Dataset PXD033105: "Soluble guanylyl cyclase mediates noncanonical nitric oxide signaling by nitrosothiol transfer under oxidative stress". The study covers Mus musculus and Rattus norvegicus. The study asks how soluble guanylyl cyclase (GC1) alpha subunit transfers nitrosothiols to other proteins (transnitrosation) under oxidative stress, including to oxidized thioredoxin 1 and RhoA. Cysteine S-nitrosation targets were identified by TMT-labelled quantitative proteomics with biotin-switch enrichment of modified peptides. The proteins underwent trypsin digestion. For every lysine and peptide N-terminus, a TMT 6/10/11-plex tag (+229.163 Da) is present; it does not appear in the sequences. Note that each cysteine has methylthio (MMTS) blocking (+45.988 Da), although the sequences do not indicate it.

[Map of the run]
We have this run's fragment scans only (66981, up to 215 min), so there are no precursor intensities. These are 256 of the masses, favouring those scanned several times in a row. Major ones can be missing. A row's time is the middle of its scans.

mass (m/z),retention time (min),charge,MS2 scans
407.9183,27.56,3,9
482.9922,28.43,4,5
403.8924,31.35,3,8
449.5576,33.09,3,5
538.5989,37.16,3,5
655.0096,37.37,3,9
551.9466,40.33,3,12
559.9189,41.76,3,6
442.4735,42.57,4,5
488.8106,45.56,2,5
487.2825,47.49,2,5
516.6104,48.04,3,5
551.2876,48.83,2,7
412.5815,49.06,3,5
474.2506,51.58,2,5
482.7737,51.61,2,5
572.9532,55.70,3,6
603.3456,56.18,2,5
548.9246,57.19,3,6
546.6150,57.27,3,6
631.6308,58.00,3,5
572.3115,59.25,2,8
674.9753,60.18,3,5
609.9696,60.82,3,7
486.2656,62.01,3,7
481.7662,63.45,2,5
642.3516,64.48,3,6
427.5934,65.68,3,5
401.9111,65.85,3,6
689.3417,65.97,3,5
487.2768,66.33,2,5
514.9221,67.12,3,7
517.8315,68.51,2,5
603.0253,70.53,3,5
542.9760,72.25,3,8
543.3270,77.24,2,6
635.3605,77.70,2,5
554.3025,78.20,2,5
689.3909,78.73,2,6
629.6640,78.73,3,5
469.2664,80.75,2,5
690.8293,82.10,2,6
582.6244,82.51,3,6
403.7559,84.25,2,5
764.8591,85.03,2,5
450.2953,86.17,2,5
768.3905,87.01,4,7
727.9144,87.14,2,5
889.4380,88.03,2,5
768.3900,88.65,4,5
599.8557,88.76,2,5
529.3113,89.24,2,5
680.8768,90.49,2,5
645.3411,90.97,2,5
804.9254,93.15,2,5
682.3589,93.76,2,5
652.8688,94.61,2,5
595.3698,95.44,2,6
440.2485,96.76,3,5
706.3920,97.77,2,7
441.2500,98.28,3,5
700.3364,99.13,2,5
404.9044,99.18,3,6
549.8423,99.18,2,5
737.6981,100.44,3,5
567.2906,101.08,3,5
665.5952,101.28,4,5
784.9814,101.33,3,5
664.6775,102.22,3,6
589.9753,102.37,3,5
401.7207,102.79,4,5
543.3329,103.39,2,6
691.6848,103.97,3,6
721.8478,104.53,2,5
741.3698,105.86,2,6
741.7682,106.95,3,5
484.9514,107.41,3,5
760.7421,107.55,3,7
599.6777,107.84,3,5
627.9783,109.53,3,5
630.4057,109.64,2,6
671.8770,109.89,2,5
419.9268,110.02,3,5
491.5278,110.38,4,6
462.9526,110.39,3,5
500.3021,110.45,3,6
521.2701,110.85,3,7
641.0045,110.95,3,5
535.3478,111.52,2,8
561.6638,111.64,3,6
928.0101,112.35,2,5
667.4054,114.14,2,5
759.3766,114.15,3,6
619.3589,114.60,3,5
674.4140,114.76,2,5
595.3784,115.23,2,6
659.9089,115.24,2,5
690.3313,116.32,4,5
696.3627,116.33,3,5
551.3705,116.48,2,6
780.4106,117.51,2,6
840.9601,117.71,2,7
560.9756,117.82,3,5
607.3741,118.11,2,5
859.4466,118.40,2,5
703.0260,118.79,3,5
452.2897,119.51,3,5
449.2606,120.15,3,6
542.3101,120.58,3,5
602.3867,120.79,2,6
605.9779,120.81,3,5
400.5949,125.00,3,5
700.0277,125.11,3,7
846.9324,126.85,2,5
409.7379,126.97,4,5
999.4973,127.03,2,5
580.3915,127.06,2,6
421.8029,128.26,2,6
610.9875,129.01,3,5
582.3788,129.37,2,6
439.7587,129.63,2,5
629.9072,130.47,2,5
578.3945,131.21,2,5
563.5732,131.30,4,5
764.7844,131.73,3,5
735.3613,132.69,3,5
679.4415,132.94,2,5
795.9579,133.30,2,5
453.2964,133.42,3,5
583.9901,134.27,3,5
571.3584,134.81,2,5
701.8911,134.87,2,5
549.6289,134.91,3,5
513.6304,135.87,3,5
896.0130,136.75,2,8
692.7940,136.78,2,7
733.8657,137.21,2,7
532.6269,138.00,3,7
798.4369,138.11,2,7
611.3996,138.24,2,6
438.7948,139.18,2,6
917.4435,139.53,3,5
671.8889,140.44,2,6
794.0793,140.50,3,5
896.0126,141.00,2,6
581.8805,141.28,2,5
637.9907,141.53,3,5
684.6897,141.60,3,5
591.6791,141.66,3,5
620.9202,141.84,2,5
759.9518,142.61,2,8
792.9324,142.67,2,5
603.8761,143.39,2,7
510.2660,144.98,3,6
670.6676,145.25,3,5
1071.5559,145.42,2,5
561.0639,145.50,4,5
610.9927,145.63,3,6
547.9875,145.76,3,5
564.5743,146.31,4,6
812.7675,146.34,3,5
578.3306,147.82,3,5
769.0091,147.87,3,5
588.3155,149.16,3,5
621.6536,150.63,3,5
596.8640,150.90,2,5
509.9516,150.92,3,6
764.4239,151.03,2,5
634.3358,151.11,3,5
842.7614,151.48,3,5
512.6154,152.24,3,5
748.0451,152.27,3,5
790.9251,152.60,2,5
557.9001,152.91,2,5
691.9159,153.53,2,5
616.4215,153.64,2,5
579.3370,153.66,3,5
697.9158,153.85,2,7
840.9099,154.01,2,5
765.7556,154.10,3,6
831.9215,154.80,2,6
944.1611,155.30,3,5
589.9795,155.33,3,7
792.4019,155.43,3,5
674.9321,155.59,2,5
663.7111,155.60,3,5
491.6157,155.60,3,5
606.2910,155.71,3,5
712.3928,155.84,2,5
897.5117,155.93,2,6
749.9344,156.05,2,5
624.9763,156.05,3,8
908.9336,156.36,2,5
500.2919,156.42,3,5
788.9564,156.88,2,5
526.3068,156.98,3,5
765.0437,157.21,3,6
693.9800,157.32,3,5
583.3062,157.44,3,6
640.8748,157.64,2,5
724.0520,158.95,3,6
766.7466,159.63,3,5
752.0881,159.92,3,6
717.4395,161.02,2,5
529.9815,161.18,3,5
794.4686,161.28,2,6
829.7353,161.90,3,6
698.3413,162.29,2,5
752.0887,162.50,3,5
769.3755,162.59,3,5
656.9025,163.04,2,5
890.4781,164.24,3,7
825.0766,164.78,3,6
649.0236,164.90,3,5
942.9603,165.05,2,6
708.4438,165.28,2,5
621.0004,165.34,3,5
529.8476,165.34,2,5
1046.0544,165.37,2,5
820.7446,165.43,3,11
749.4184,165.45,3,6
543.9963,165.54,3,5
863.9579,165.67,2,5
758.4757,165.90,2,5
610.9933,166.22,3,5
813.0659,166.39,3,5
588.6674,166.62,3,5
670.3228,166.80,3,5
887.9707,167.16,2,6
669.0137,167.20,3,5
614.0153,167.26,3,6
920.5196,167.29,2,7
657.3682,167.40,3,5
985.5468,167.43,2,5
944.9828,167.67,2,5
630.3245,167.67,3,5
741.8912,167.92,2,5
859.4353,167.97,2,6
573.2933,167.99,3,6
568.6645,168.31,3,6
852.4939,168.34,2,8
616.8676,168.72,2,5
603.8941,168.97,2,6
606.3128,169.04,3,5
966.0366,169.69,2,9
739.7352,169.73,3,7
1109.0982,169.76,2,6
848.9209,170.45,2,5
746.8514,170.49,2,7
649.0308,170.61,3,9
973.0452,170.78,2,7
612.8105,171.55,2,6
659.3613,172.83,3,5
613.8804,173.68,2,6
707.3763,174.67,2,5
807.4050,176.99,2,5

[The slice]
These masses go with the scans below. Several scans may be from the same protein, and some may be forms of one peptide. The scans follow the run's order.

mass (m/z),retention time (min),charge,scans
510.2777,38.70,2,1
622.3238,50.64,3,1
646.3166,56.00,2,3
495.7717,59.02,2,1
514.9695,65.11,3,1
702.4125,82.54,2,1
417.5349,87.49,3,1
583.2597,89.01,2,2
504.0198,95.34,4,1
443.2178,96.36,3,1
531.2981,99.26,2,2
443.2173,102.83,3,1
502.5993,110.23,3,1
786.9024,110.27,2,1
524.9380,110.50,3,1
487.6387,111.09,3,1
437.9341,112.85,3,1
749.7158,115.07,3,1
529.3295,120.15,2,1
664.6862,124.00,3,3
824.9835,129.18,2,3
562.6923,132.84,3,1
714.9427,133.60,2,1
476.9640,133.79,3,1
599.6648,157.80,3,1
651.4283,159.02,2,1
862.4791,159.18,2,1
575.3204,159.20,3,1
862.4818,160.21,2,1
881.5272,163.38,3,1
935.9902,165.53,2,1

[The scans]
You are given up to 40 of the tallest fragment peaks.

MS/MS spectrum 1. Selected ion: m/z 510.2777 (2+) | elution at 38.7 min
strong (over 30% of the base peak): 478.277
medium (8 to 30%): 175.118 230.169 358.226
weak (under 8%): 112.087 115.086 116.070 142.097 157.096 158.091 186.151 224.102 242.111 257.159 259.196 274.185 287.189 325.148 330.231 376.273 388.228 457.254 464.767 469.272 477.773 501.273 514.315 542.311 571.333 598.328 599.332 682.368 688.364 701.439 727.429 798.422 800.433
What it could be:
- GAPSGM[+15.9949]VR [high]
From: Multiple PDZ domain protein (Mpdz, O55164, Rattus norvegicus)
Peak labels: immonium R-17 112.087; y1-17 158.091; y1 175.118; int(PSG-18) 224.102; cleaved tag 230.169; int(PSG) 242.111; y2-17 257.159; a1 259.196; y2 274.185; b1 287.189; a2 330.231; b2 358.226; parent-64^2+ 478.277; parent-18^2+ 501.273; a4 514.315; b4 542.311; a5 571.333; y6-64 598.328; b5 599.332; b6-64 682.368

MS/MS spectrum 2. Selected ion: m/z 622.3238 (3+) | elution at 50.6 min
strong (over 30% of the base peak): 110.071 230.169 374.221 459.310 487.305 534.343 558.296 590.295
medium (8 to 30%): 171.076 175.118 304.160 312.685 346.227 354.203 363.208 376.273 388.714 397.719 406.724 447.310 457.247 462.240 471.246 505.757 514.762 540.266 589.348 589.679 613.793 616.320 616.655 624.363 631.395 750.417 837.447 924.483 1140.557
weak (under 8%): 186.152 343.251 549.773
What it could be:
- SGIHTSESSESSAK [high]
From: Multiple PDZ domain protein (Mpdz, O55164, Rattus norvegicus)
Peak labels: immonium H 110.071; cleaved tag 230.169; b4^2+ 312.685; a2 346.227; b5-18^2+ 354.203; b5^2+ 363.208; b2 374.221; y1 376.273; b6-18^2+ 397.719; b6^2+ 406.724; y2 447.310; a3 459.310; b7-18^2+ 462.240; b7^2+ 471.246; b3 487.305; b8-18^2+ 505.757; b8^2+ 514.762; y3 534.343; b10-18^2+ 613.793; parent-18^3+ 616.320; parent-18^3+ 13C 616.655; b4 624.363; y5 750.417; y6 837.447; y7 924.483; y9 1140.557

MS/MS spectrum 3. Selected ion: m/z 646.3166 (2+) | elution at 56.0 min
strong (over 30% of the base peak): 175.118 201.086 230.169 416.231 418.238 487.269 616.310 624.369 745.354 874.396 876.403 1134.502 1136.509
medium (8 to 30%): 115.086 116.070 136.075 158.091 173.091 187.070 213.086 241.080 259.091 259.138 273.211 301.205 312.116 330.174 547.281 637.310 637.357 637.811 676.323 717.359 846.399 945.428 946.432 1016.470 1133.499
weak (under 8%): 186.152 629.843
What it could be:
- ADAEEEAATR [high]
From: Cytoplasmic dynein 1 intermediate chain 2 (Dync1i2, Q62871, Rattus norvegicus)
Peak labels: y1-17 158.091; int(AT) 173.091; y1 175.118; int(DA) 187.070; int(AE) 201.086; cleaved tag 230.169; int(EE-18) 241.080; int(EE) 259.091; y2-17 259.138; a1 273.211; b1 301.205; y3-17 330.174; b2 416.231; y4 418.238; b3 487.269; y5 547.281; b4 616.310; parent-18^2+ 637.310; parent-18^2+ 13C 637.811; y6 676.323; a5 717.359; b5 745.354; a6 846.399; b6 874.396; y8 876.403; b7 945.428; b7 13C 946.432; b8 1016.470

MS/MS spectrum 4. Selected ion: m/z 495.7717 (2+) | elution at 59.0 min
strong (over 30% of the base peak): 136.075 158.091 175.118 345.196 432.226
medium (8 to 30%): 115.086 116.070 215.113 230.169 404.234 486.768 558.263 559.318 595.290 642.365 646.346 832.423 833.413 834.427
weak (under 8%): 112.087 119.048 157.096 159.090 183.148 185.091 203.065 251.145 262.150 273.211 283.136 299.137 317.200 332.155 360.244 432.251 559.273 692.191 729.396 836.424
What it could be:
- DSPLSSR [fairly high]
From: Heat shock protein beta-8 (Hspb8, Q9EPX0, Rattus norvegicus)
Peak labels: immonium R-17 112.087; int(SP-28) 157.096; y1-17 158.091; y1 175.118; int(SP) 185.091; cleaved tag 230.169; y2 262.150; a1 317.200; y3-17 332.155; b1 345.196; a2 404.234; b2 432.226; parent-18^2+ 486.768; y5 559.318; b4 642.365; y6 646.346; b5 729.396

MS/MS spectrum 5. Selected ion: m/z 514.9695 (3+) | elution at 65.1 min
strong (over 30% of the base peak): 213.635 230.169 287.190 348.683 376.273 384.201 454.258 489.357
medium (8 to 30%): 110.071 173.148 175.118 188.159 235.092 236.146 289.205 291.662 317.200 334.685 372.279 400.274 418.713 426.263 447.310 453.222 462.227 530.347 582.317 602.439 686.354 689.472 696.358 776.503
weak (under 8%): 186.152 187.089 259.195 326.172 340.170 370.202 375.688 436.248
What it could be:
- SHQNASSIIK [high]
From: Multiple PDZ domain protein (Mpdz, O55164, Rattus norvegicus)
Peak labels: immonium H 110.071; cleaved tag 230.169; a1 289.205; b3^2+ 291.662; b1 317.200; b4-17^2+ 340.170; b4^2+ 348.683; b5-17^2+ 375.688; y1 376.273; b5^2+ 384.201; b6-18^2+ 418.713; a2 426.263; b2-18 436.248; b2 454.258; b7-18^2+ 462.227; y2 489.357; b3 582.317; y3 602.439; y4 689.472; b4 696.358; y5 776.503

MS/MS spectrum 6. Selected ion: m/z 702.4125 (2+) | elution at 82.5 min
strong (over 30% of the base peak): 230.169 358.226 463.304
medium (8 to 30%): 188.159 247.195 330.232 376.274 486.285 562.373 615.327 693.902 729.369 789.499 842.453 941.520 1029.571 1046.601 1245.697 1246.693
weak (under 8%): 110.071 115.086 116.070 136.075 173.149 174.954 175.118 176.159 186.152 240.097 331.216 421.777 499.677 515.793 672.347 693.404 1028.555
What it could be:
- QQEGGIVSK [high]
From: Heat shock protein beta-8 (Hspb8, Q9EPX0, Rattus norvegicus)
Peak labels: cleaved tag 230.169; a1 330.232; b1 358.226; y1 376.274; y2 463.304; b2 486.285; y3 562.373; b3 615.327; b4 672.347; parent-18^2+ 693.404; parent-17^2+ 693.902; b5 729.369; y6 789.499; b6 842.453; b7 941.520; b8 1028.555; y8-17 1029.571; y8 1046.601

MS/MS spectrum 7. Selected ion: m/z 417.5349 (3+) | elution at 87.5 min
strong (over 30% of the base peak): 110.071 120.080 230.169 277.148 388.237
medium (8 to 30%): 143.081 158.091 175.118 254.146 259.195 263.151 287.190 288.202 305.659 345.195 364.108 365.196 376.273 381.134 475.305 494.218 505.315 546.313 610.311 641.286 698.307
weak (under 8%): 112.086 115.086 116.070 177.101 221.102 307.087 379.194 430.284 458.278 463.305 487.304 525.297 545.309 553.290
What it could be:
- GEHGFIGCR [high]
From: Fascin (Fscn1, P85845, Rattus norvegicus)
Peak labels: immonium H 110.071; immonium R-17 112.086; immonium F 120.080; y1-17 158.091; y1 175.118; cleaved tag 230.169; a1 259.195; b3^2+ 277.148; b1 287.190; b4^2+ 305.659; y2-17 307.087; y3-17 364.108; b5^2+ 379.194; y3 381.134; a2 388.237; y4 494.218; a3 525.297; b3 553.290; b4 610.311; y5 641.286; y6 698.307

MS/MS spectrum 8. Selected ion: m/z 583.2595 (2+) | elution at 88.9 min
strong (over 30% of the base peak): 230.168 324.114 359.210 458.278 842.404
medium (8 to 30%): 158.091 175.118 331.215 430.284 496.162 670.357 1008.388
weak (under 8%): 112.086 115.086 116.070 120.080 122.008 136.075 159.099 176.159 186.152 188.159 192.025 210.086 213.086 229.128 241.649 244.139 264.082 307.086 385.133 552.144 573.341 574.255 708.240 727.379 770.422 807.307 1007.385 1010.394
What it could be:
- EVPDGDCR [high]
From: Fascin (Fscn1, P85845, Rattus norvegicus)
Peak labels: immonium R-17 112.086; y1-17 158.091; y1 175.118; int(PD) 213.086; cleaved tag 230.168; y2-17 307.086; y2 324.114; a1 331.215; b1 359.210; int(PDGD) 385.133; a2 430.284; b2 458.278; y4 496.162; parent-18^2+ 574.255; b4 670.357; y6 708.240; b5 727.379; y7 807.307; b6 842.404

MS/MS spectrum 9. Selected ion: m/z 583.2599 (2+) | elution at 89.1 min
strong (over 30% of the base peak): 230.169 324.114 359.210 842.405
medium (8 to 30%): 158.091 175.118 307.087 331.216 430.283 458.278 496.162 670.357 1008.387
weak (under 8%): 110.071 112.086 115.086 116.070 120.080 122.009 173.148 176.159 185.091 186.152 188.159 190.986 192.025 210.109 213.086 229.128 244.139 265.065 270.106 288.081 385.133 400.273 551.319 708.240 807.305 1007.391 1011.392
Same precursor as scan 8 and at about the same time. Shared peaks include scan 8's b2, b4, b6, y1, y2, y4, y6 and y7.
What it could be:
- EVPDGDCR [high]
From: Fascin (Fscn1, P85845, Rattus norvegicus)
Peak labels: immonium R-17 112.086; y1-17 158.091; y1 175.118; int(PD-28) 185.091; int(PD) 213.086; cleaved tag 230.169; int(PDG) 270.106; int(DGD) 288.081; y2-17 307.087; y2 324.114; a1 331.216; b1 359.210; int(PDGD) 385.133; a2 430.283; b2 458.278; y4 496.162; b4 670.357; y6 708.240; y7 807.305; b6 842.405

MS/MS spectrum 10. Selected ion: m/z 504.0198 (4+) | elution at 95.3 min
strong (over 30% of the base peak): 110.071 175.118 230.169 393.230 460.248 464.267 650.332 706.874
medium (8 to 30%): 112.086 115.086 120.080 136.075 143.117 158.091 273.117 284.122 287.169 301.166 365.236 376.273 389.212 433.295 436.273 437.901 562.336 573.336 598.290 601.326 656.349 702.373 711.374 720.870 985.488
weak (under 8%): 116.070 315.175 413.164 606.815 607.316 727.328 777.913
What it could be:
- YAHLSARPADEIAVDR [high]
From: Fascin (Fscn1, P85845, Rattus norvegicus)
Peak labels: immonium H 110.071; immonium R-17 112.086; immonium Y 136.075; y1-17 158.091; y1 175.118; cleaved tag 230.169; y2-17 273.117; int(PAD) 284.122; y5^2+ 287.169; b3^2+ 301.166; int(SAR) 315.175; a1 365.236; y3 389.212; b1 393.230; int(PADE) 413.164; a2 436.273; b10^3+ 437.901; y4 460.248; b2 464.267; y5 573.336; b3 601.326; y11^2+ 606.815; y11^2+ 13C 607.316; y12^2+ 650.332; b10^2+ 656.349; y6 702.373; y13^2+ 706.874; b11^2+ 720.870; y9 985.488

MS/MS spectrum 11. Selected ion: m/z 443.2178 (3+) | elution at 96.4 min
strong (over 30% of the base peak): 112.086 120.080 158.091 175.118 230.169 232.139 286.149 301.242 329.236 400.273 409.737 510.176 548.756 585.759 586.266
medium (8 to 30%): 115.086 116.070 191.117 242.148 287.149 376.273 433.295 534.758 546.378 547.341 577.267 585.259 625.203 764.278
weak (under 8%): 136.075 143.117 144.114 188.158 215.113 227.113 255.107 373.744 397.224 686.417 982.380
What it could be:
- VAFRDCEGR [high]
From: Fascin (Fscn1, P85845, Rattus norvegicus)
Peak labels: immonium R-17 112.086; immonium F 120.080; y1-17 158.091; y1 175.118; y2-17 215.113; cleaved tag 230.169; y2 232.139; a1 301.242; b1 329.236; b2 400.273; b5^2+ 409.737; y4 510.176; b3 547.341; b7^2+ 548.756; b8^2+ 577.267; y5 625.203; b4-17 686.417; y6-17 764.278; y8-17 982.380

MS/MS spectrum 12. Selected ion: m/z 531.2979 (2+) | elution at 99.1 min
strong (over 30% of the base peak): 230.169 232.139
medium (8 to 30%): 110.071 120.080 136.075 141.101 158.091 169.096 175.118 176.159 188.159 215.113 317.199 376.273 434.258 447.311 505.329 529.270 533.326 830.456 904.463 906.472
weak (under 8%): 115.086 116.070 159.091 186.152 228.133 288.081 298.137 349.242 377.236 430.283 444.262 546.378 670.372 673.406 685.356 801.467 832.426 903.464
What it could be:
- FGVPAEGR [high]
From: Heat shock protein beta-8 (Hspb8, Q9EPX0, Rattus norvegicus)
Peak labels: immonium F 120.080; y1-17 158.091; y1 175.118; y2-17 215.113; cleaved tag 230.169; y2 232.139; int(PAE) 298.137; a1 349.242; b1 377.236; b2 434.258; a3 505.329; y5 529.270; b3 533.326; y7 685.356; b6 830.456

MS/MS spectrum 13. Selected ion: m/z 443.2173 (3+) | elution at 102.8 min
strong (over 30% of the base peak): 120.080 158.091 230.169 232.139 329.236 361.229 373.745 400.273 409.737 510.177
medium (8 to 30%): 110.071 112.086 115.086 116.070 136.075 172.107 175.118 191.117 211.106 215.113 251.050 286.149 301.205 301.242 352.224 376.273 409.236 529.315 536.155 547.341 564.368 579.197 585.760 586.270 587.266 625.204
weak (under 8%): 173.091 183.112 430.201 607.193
Same precursor as scan 11, but 6 min later. The peaks in common include that scan's b1, b2, b3, b5^2+, y1, y2, y4 and y5.
What it could be:
- VAFRDCEGR [high]
From: Fascin (Fscn1, P85845, Rattus norvegicus)
Peak labels: immonium R-17 112.086; immonium F 120.080; y1-17 158.091; y1 175.118; y2-17 215.113; cleaved tag 230.169; y2 232.139; a1 301.242; b1 329.236; b4^2+ 352.224; b2 400.273; b5^2+ 409.737; y4 510.177; b3 547.341; y5-18 607.193; y5 625.204

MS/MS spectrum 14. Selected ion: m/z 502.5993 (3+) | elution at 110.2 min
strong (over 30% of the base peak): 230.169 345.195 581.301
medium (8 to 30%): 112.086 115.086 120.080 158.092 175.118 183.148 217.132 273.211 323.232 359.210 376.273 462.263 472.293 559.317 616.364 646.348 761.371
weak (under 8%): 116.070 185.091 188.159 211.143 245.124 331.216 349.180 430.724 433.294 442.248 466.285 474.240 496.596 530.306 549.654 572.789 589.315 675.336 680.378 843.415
Compared with scan 4, the neutral mass is about 515.25 Da heavier. Recurring here: scan 4's b1, y1, y5 and y6.
What it could be:
- DPFRDSPLSSR [high]
From: Heat shock protein beta-8 (Hspb8, Q9EPX0, Rattus norvegicus)
Peak labels: immonium R-17 112.086; immonium F 120.080; y1-17 158.092; y1 175.118; int(PL-28) 183.148; int(SP) 185.091; int(PL) 211.143; cleaved tag 230.169; y2-17 245.124; b1 345.195; y3 349.180; b5^2+ 430.724; b2 442.248; y4 462.263; b6^2+ 474.240; parent-18^3+ 496.596; y5 559.317; y10-17^2+ 572.789; y10^2+ 581.301; b3 589.315; y6 646.348; y7 761.371; b5-17 843.415

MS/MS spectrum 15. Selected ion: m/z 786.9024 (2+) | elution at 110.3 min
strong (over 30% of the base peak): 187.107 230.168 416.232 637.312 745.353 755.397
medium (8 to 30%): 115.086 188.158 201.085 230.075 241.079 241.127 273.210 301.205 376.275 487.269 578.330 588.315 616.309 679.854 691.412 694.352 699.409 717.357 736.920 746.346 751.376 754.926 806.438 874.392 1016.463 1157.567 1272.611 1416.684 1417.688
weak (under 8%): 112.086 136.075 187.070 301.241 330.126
Compared with scan 3, the neutral mass is about 281.17 Da heavier. The peaks in common include scan 3's b1, b2, b3, b4, b5, b6 and b8. Shifted by that mass: that scan's y4 to 699.409 (y7 here), y8 to 1157.567 (y11 here).
What it could be:
- ADAEEEAATRIPA [high]
From: Cytoplasmic dynein 1 intermediate chain 2 (Dync1i2, Q62871, Rattus norvegicus)
Peak labels: immonium R-17 112.086; int(DA) 187.070; y2 187.107; int(AE) 201.085; cleaved tag 230.168; a1 273.210; b1 301.205; int(AEE) 330.126; b2 416.232; b3 487.269; a4 588.315; b4 616.309; b10^2+ 637.312; y7 699.409; a5 717.357; b5 745.353; b6 874.392; b8 1016.463; y11 1157.567; y12 1272.611

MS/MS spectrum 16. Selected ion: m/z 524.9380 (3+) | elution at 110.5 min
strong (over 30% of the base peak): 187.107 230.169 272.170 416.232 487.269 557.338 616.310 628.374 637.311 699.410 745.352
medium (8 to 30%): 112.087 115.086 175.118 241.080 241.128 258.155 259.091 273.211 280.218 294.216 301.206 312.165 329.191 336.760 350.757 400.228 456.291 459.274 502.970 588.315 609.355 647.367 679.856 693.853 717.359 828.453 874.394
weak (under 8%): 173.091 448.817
The same neutral mass as scan 15, at another charge and at about the same time. Recurring here: scan 15's b2, b3, b4, b5, b6, b10^2+, y2 and y7.
What it could be:
- ADAEEEAATRIPA [high]
From: Cytoplasmic dynein 1 intermediate chain 2 (Dync1i2, Q62871, Rattus norvegicus)
Peak labels: immonium R-17 112.087; int(AT) 173.091; y2 187.107; cleaved tag 230.169; int(EE-18) 241.080; int(TR) 258.155; int(EE) 259.091; a1 273.211; b1 301.206; int(ATR) 329.191; int(AATR) 400.228; b2 416.232; y4 456.291; a3 459.274; b3 487.269; y5 557.338; a4 588.315; b4 616.310; y6 628.374; b10^2+ 637.311; b11^2+ 693.853; y7 699.410; a5 717.359; b5 745.352; y8 828.453; b6 874.394

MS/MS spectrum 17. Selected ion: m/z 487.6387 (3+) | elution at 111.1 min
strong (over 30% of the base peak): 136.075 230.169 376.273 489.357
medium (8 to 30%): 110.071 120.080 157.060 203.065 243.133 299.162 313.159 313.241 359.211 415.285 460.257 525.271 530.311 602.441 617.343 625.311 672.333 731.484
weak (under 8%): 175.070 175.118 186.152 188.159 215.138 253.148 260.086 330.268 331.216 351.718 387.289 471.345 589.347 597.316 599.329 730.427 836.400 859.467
What it could be: no confident match

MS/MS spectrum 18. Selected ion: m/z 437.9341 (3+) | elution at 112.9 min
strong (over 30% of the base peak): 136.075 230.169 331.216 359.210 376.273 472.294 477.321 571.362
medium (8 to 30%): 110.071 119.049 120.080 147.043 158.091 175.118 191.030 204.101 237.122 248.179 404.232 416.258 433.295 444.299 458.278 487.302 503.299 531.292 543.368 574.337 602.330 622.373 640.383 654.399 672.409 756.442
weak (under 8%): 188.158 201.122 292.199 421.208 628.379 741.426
What it could be:
- EIVTYTK [high]
From: Cytoplasmic dynein 1 intermediate chain 2 (Dync1i2, Q62871, Rattus norvegicus)
Peak labels: immonium Y 136.075; int(VT) 201.122; cleaved tag 230.169; a1 331.216; b1 359.210; y1 376.273; a2 444.299; b2 472.294; y2 477.321; a3 543.368; b3 571.362; y3-18 622.373; y3 640.383; b4-18 654.399; b4 672.409; y4 741.426

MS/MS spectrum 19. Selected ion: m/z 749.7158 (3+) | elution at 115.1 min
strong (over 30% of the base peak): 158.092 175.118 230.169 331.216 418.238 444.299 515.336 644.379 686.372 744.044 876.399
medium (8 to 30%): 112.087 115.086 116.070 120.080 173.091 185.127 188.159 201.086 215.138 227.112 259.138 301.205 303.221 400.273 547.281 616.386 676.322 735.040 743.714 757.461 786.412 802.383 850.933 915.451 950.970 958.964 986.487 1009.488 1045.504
Relative to scan 3, this peptide measures about 955.51 Da heavier. Shared peaks include scan 3's y1, y4, y5, y6 and y8.
What it could be:
- TLAEINASRADAEEEAATR [high]
From: Cytoplasmic dynein 1 intermediate chain 2 (Dync1i2, Q62871, Rattus norvegicus)
Peak labels: immonium R-17 112.087; y1-17 158.092; int(AT) 173.091; y1 175.118; int(LA) 185.127; int(AE) 201.086; cleaved tag 230.169; y2-17 259.138; a1 303.221; b1 331.216; y4 418.238; b2 444.299; b3 515.336; y5 547.281; a4 616.386; b4 644.379; y6 676.322; b11^2+ 686.372; parent-18^3+ 743.714; parent-17^3+ 744.044; b5 757.461; b13^2+ 786.412; y15^2+ 802.383; b14^2+ 850.933; y8 876.399; b15^2+ 915.451; b16^2+ 950.970; y18^2+ 958.964; b17^2+ 986.487

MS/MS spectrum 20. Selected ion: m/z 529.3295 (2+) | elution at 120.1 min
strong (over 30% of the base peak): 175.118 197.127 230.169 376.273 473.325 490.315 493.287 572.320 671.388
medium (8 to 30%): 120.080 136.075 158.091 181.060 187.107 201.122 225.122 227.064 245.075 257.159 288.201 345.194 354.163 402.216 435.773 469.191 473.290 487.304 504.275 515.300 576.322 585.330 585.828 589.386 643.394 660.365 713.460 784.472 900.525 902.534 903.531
What it could be:
- DGLGVIVR [high]
From: Multiple PDZ domain protein (Mpdz, O55164, Rattus norvegicus)
Peak labels: y1-17 158.091; y1 175.118; cleaved tag 230.169; y2-17 257.159; b1 345.194; b2 402.216; a3 487.304; b3 515.300; b4 572.320; a5 643.394; b5 671.388; y7 713.460; b6 784.472

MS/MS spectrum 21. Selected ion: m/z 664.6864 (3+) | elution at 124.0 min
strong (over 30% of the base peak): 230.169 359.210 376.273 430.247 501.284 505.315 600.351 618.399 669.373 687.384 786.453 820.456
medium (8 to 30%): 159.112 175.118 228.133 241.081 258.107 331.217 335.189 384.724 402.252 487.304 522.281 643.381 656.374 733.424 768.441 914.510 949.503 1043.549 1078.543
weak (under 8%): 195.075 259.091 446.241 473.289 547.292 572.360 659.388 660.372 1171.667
What it could be:
- EAAVSVQEESDLEK [high]
From: Cytoplasmic dynein 1 intermediate chain 2 (Dync1i2, Q62871, Rattus norvegicus)
Peak labels: int(VQ) 228.133; cleaved tag 230.169; int(EE-18) 241.081; int(QE) 258.107; int(EE) 259.091; a1 331.217; b1 359.210; y1 376.273; a2 402.252; b2 430.247; a3 473.289; y2-18 487.304; b3 501.284; y2 505.315; a4 572.360; b4 600.351; y3 618.399; a5 659.388; b5-18 669.373; b5 687.384; y4 733.424; b6-18 768.441; b6 786.453; y5 820.456; b7 914.510; y6 949.503; b8 1043.549; y7 1078.543

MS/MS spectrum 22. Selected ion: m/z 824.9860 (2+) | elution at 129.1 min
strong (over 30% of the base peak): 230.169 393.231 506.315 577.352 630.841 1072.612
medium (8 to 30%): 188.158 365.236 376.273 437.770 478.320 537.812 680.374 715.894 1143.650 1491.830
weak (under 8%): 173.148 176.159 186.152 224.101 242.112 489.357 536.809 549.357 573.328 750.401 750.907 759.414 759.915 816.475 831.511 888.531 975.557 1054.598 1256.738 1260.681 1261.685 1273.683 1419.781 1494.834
What it could be:
- YLAPSGPSGTLK [high]
From: Fascin (Fscn1, P85845, Rattus norvegicus)
Peak labels: int(PSG-18) 224.101; cleaved tag 230.169; int(PSG) 242.112; a1 365.236; y1 376.273; b1 393.231; a2 478.320; y2 489.357; b2 506.315; y9^2+ 536.809; a3 549.357; b3 577.352; parent-17^2+ 816.475; y6 831.511; y7 888.531; y8 975.557; y9-18 1054.598; y9 1072.612; y10 1143.650; y11 1256.738; b11 1273.683

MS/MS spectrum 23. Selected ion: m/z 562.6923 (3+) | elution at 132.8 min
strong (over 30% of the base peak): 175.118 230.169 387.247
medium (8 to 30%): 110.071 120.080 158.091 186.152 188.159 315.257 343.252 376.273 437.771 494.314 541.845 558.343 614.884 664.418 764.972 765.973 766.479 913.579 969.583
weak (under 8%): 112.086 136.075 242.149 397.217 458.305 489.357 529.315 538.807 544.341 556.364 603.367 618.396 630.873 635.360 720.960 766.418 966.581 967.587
What it could be:
- AKDTIQLVIAR [high]
From: Multiple PDZ domain protein (Mpdz, O55164, Rattus norvegicus)
Peak labels: immonium R-17 112.086; y1-17 158.091; y1 175.118; cleaved tag 230.169; b3^2+ 387.247; b4^2+ 437.771; y4 458.305; b5^2+ 494.314; b6^2+ 558.343; b7^2+ 614.884; b8^2+ 664.418; b9^2+ 720.960; y8 913.579

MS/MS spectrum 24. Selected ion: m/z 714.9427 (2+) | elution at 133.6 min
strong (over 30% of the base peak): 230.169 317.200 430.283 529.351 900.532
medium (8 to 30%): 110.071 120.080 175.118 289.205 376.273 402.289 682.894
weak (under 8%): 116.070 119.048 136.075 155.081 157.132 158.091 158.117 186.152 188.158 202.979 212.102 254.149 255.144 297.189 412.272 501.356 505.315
What it could be:
- SLVPGGIAEK [high]
From: Multiple PDZ domain protein (Mpdz, O55164, Rattus norvegicus)
Peak labels: int(PG) 155.081; int(PGG) 212.102; cleaved tag 230.169; int(VPG) 254.149; a1 289.205; b1 317.200; y1 376.273; a2 402.289; b2-18 412.272; b2 430.283; a3 501.356; y2 505.315; b3 529.351; y7 900.532

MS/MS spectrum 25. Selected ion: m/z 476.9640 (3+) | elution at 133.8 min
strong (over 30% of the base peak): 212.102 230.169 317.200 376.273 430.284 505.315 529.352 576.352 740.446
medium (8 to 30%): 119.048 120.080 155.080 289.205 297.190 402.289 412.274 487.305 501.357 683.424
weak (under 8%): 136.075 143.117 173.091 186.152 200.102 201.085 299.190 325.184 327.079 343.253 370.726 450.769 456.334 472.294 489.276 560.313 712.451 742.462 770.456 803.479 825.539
Same neutral mass as scan 24, at another charge and at about the same time. Shared peaks include that scan's b1, b2, b3, y1 and y2.
What it could be:
- SLVPGGIAEK [high]
From: Multiple PDZ domain protein (Mpdz, O55164, Rattus norvegicus)
Peak labels: int(PG) 155.080; int(AE-28) 173.091; int(AE) 201.085; int(PGG) 212.102; cleaved tag 230.169; a1 289.205; b1 317.200; int(PGGI) 325.184; y1 376.273; a2 402.289; b2-18 412.274; b2 430.284; y7^2+ 450.769; y2-18 487.305; a3 501.357; y2 505.315; b3 529.352; y3 576.352; b5 683.424; a6 712.451; b6 740.446; y6 803.479

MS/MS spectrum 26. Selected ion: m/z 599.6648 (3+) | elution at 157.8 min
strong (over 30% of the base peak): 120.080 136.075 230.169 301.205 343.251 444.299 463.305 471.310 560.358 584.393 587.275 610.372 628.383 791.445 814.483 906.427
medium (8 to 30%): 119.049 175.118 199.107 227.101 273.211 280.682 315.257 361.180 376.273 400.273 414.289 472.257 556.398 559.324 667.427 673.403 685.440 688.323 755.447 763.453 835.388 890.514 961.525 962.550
What it could be:
- ALGITEM[+15.9949]FEPSK [high]
From: Glia-derived nexin (Serpine2, P07092, Rattus norvegicus)
Peak labels: immonium F 120.080; int(EP-28) 199.107; int(EP) 227.101; cleaved tag 230.169; a1 273.211; y3^2+ 280.682; b1 301.205; y1 376.273; b2 414.289; y2 463.305; b3 471.310; a4 556.398; y3 560.358; b4 584.393; b5-18 667.427; b5 685.440; b6 814.483; b7 961.525
Likely interfering peptide: ITPSYVAFTPEGER/3 at m/z 599.32, with y1 175.118; y3 361.180; b2 444.299; y5 587.275; b4 628.383; y6 688.323; b5 791.445; y7 835.388; b6 890.514; y8 906.427

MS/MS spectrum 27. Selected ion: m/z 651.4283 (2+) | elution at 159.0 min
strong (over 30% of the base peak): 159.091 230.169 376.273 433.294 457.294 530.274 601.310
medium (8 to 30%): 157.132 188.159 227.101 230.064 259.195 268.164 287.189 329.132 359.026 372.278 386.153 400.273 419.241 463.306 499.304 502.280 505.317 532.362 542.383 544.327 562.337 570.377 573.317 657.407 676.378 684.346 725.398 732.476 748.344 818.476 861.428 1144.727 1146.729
What it could be:
- GLGLSIVGK [high]
From: Multiple PDZ domain protein (Mpdz, O55164, Rattus norvegicus) (or a close relative)
Peak labels: cleaved tag 230.169; a1 259.195; b1 287.189; a2 372.278; y1 376.273; b2 400.273; y2 433.294; b3 457.294; y3 532.362; a4 542.383; b4 570.377; b5 657.407; y5 732.476

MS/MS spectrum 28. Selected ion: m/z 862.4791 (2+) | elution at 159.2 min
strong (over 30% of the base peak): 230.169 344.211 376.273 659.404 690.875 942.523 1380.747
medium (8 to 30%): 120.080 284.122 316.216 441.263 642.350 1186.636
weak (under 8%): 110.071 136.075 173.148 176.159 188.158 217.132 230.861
What it could be:
- NPPPFPGEPWK [high]
From: Heat shock protein beta-8 (Hspb8, Q9EPX0, Rattus norvegicus)
Peak labels: immonium F 120.080; cleaved tag 230.169; int(PGE) 284.122; a1 316.216; b1 344.211; y1 376.273; b2 441.263; y9^2+ 642.350; y3 659.404; y10^2+ 690.875; y6 942.523; y8 1186.636; y10 1380.747

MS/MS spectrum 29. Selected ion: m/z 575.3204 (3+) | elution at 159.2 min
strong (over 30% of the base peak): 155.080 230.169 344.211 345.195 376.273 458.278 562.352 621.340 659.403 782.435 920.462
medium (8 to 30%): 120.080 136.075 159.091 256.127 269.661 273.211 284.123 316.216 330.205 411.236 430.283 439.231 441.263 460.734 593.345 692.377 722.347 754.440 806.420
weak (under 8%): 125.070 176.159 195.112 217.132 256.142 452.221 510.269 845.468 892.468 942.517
The same neutral mass as scan 28, in a different charge state and at about the same time. The peaks in common include scan 28's b1, b2, y1, y3 and y6.
What it could be:
- NPPPFPGEPWK [high]
From: Heat shock protein beta-8 (Hspb8, Q9EPX0, Rattus norvegicus)
Peak labels: immonium F 120.080; int(PG) 155.080; immonium W 159.091; int(PP) 195.112; cleaved tag 230.169; int(PGE) 284.123; a1 316.216; y3^2+ 330.205; b1 344.211; y1 376.273; int(PPPF) 439.231; b2 441.263; y2 562.352; y3 659.403; a5 754.440; b5 782.435; y5 845.468; y6 942.517

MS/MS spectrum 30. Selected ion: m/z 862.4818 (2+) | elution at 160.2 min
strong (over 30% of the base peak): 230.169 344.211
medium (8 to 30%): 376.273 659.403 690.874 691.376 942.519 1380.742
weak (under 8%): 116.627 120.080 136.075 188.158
Same precursor as scan 28. Shared peaks include that scan's b1, y1, y3, y6, y10 and y10^2+.
What it could be:
- NPPPFPGEPWK [fairly high]
From: Heat shock protein beta-8 (Hspb8, Q9EPX0, Rattus norvegicus)
Peak labels: immonium F 120.080; cleaved tag 230.169; b1 344.211; y1 376.273; y3 659.403; y10^2+ 690.874; y10^2+ 13C 691.376; y6 942.519; y10 1380.742

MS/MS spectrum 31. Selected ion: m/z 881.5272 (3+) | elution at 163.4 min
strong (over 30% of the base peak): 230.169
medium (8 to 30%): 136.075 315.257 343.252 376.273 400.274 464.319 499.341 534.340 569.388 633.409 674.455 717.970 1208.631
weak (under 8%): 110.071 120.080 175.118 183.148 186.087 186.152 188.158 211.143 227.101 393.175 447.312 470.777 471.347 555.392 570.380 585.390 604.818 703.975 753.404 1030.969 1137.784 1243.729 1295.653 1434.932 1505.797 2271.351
What it could be:
- IGVAKPLPLSPEEGYVSAK [high]
From: Multiple PDZ domain protein (Mpdz, O55164, Rattus norvegicus)
Peak labels: immonium Y 136.075; int(PL-28) 183.148; int(PL) 211.143; int(PE) 227.101; cleaved tag 230.169; a1 315.257; b1 343.252; y1 376.273; b2 400.274; y2 447.312; b5^2+ 464.319; a3 471.347; b3 499.341; y3 534.340; b7^2+ 569.388; b4 570.380; int(GVAK) 585.390; y9^2+ 604.818; y4 633.409; b9^2+ 674.455; b10^2+ 717.970; y12^2+ 753.404; b7 1137.784; y9 1208.631; y10 1295.653; b10 1434.932; y12 1505.797

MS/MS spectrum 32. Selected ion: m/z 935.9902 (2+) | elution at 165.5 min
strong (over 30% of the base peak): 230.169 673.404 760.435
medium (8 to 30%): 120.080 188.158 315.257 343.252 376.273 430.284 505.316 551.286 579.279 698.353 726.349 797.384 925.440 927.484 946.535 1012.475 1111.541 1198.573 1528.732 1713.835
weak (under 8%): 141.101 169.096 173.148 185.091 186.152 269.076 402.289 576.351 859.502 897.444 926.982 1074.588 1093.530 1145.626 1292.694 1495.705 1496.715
What it could be:
- LSCFAQSVSPAEK [high]
From: Fascin (Fscn1, P85845, Rattus norvegicus)
Peak labels: immonium F 120.080; int(PA-28) 141.101; int(PA) 169.096; int(SP) 185.091; cleaved tag 230.169; a1 315.257; b1 343.252; y1 376.273; a2 402.289; b2 430.284; y2 505.316; a3 551.286; y3 576.351; b3 579.279; y4 673.404; a4 698.353; b4 726.349; y5 760.435; b5 797.384; y6 859.502; a6 897.444; b6 925.440; parent-18^2+ 926.982; parent-18^2+ 13C 927.484; y7 946.535; b7 1012.475; y8 1074.588; b8-18 1093.530; b8 1111.541; y9 1145.626; b9 1198.573; y10 1292.694; b12 1495.705; b12 13C 1496.715; y12 1528.732

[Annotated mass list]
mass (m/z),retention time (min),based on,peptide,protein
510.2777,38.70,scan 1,GAPSGM[+15.9949]VR,Mpdz
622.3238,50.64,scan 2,SGIHTSESSESSAK,Mpdz
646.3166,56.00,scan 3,ADAEEEAATR,Dync1i2
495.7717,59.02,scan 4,DSPLSSR,Hspb8
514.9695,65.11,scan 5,SHQNASSIIK,Mpdz
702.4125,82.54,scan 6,QQEGGIVSK,Hspb8
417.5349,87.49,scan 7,GEHGFIGCR,Fscn1
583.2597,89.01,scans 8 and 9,EVPDGDCR,Fscn1
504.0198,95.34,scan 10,YAHLSARPADEIAVDR,Fscn1
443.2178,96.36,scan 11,VAFRDCEGR,Fscn1
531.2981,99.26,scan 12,FGVPAEGR,Hspb8
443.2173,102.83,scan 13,VAFRDCEGR,Fscn1
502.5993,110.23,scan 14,DPFRDSPLSSR,Hspb8
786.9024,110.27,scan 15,ADAEEEAATRIPA,Dync1i2
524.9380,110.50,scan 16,ADAEEEAATRIPA,Dync1i2
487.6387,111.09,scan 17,not assigned,-
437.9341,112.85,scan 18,EIVTYTK,Dync1i2
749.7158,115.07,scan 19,TLAEINASRADAEEEAATR,Dync1i2
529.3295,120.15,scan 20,DGLGVIVR,Mpdz
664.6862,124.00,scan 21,EAAVSVQEESDLEK,Dync1i2
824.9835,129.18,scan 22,YLAPSGPSGTLK,Fscn1
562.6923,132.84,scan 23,AKDTIQLVIAR,Mpdz
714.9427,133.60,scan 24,SLVPGGIAEK,Mpdz
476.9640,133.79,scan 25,SLVPGGIAEK,Mpdz
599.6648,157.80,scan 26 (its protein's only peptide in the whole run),ALGITEM[+15.9949]FEPSK,Serpine2 (rests on one peptide)
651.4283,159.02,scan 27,GLGLSIVGK,Mpdz (or a close relative)
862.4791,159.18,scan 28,NPPPFPGEPWK,Hspb8
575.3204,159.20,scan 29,NPPPFPGEPWK,Hspb8
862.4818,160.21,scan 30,NPPPFPGEPWK,Hspb8
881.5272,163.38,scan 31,IGVAKPLPLSPEEGYVSAK,Mpdz
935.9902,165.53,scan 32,LSCFAQSVSPAEK,Fscn1

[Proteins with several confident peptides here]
- Scans 1, 2, 5, 20, 23, 24, 25, 27 and 31: 8 peptides of Multiple PDZ domain protein (Mpdz, O55164, Rattus norvegicus). These scans cover residues 213-223, 724-733, 765-791, 1014-1021, 1397-1406, 1719-1727 and 1820-1833 of its 2054 residues. 1 of the peptides could also come from a close relative.
- Scans 3, 15, 16, 18, 19 and 21: 5 peptides of Cytoplasmic dynein 1 intermediate chain 2 (Dync1i2, Q62871, Rattus norvegicus). These scans cover residues 42-55, 152-158 and 617-638 of its 638 residues.
- Scans 4, 6, 12, 14, 28, 29 and 30: 5 peptides of Heat shock protein beta-8 (Hspb8, Q9EPX0, Rattus norvegicus). These scans cover residues 19-29, 79-97 and 129-137 of its 196 residues.
- Scans 7, 8, 9, 10, 11, 13, 22 and 32: 6 peptides of Fascin (Fscn1, P85845, Rattus norvegicus). These scans cover residues 83-90, 119-131, 152-167, 221-241 and 390-398 of its 493 residues.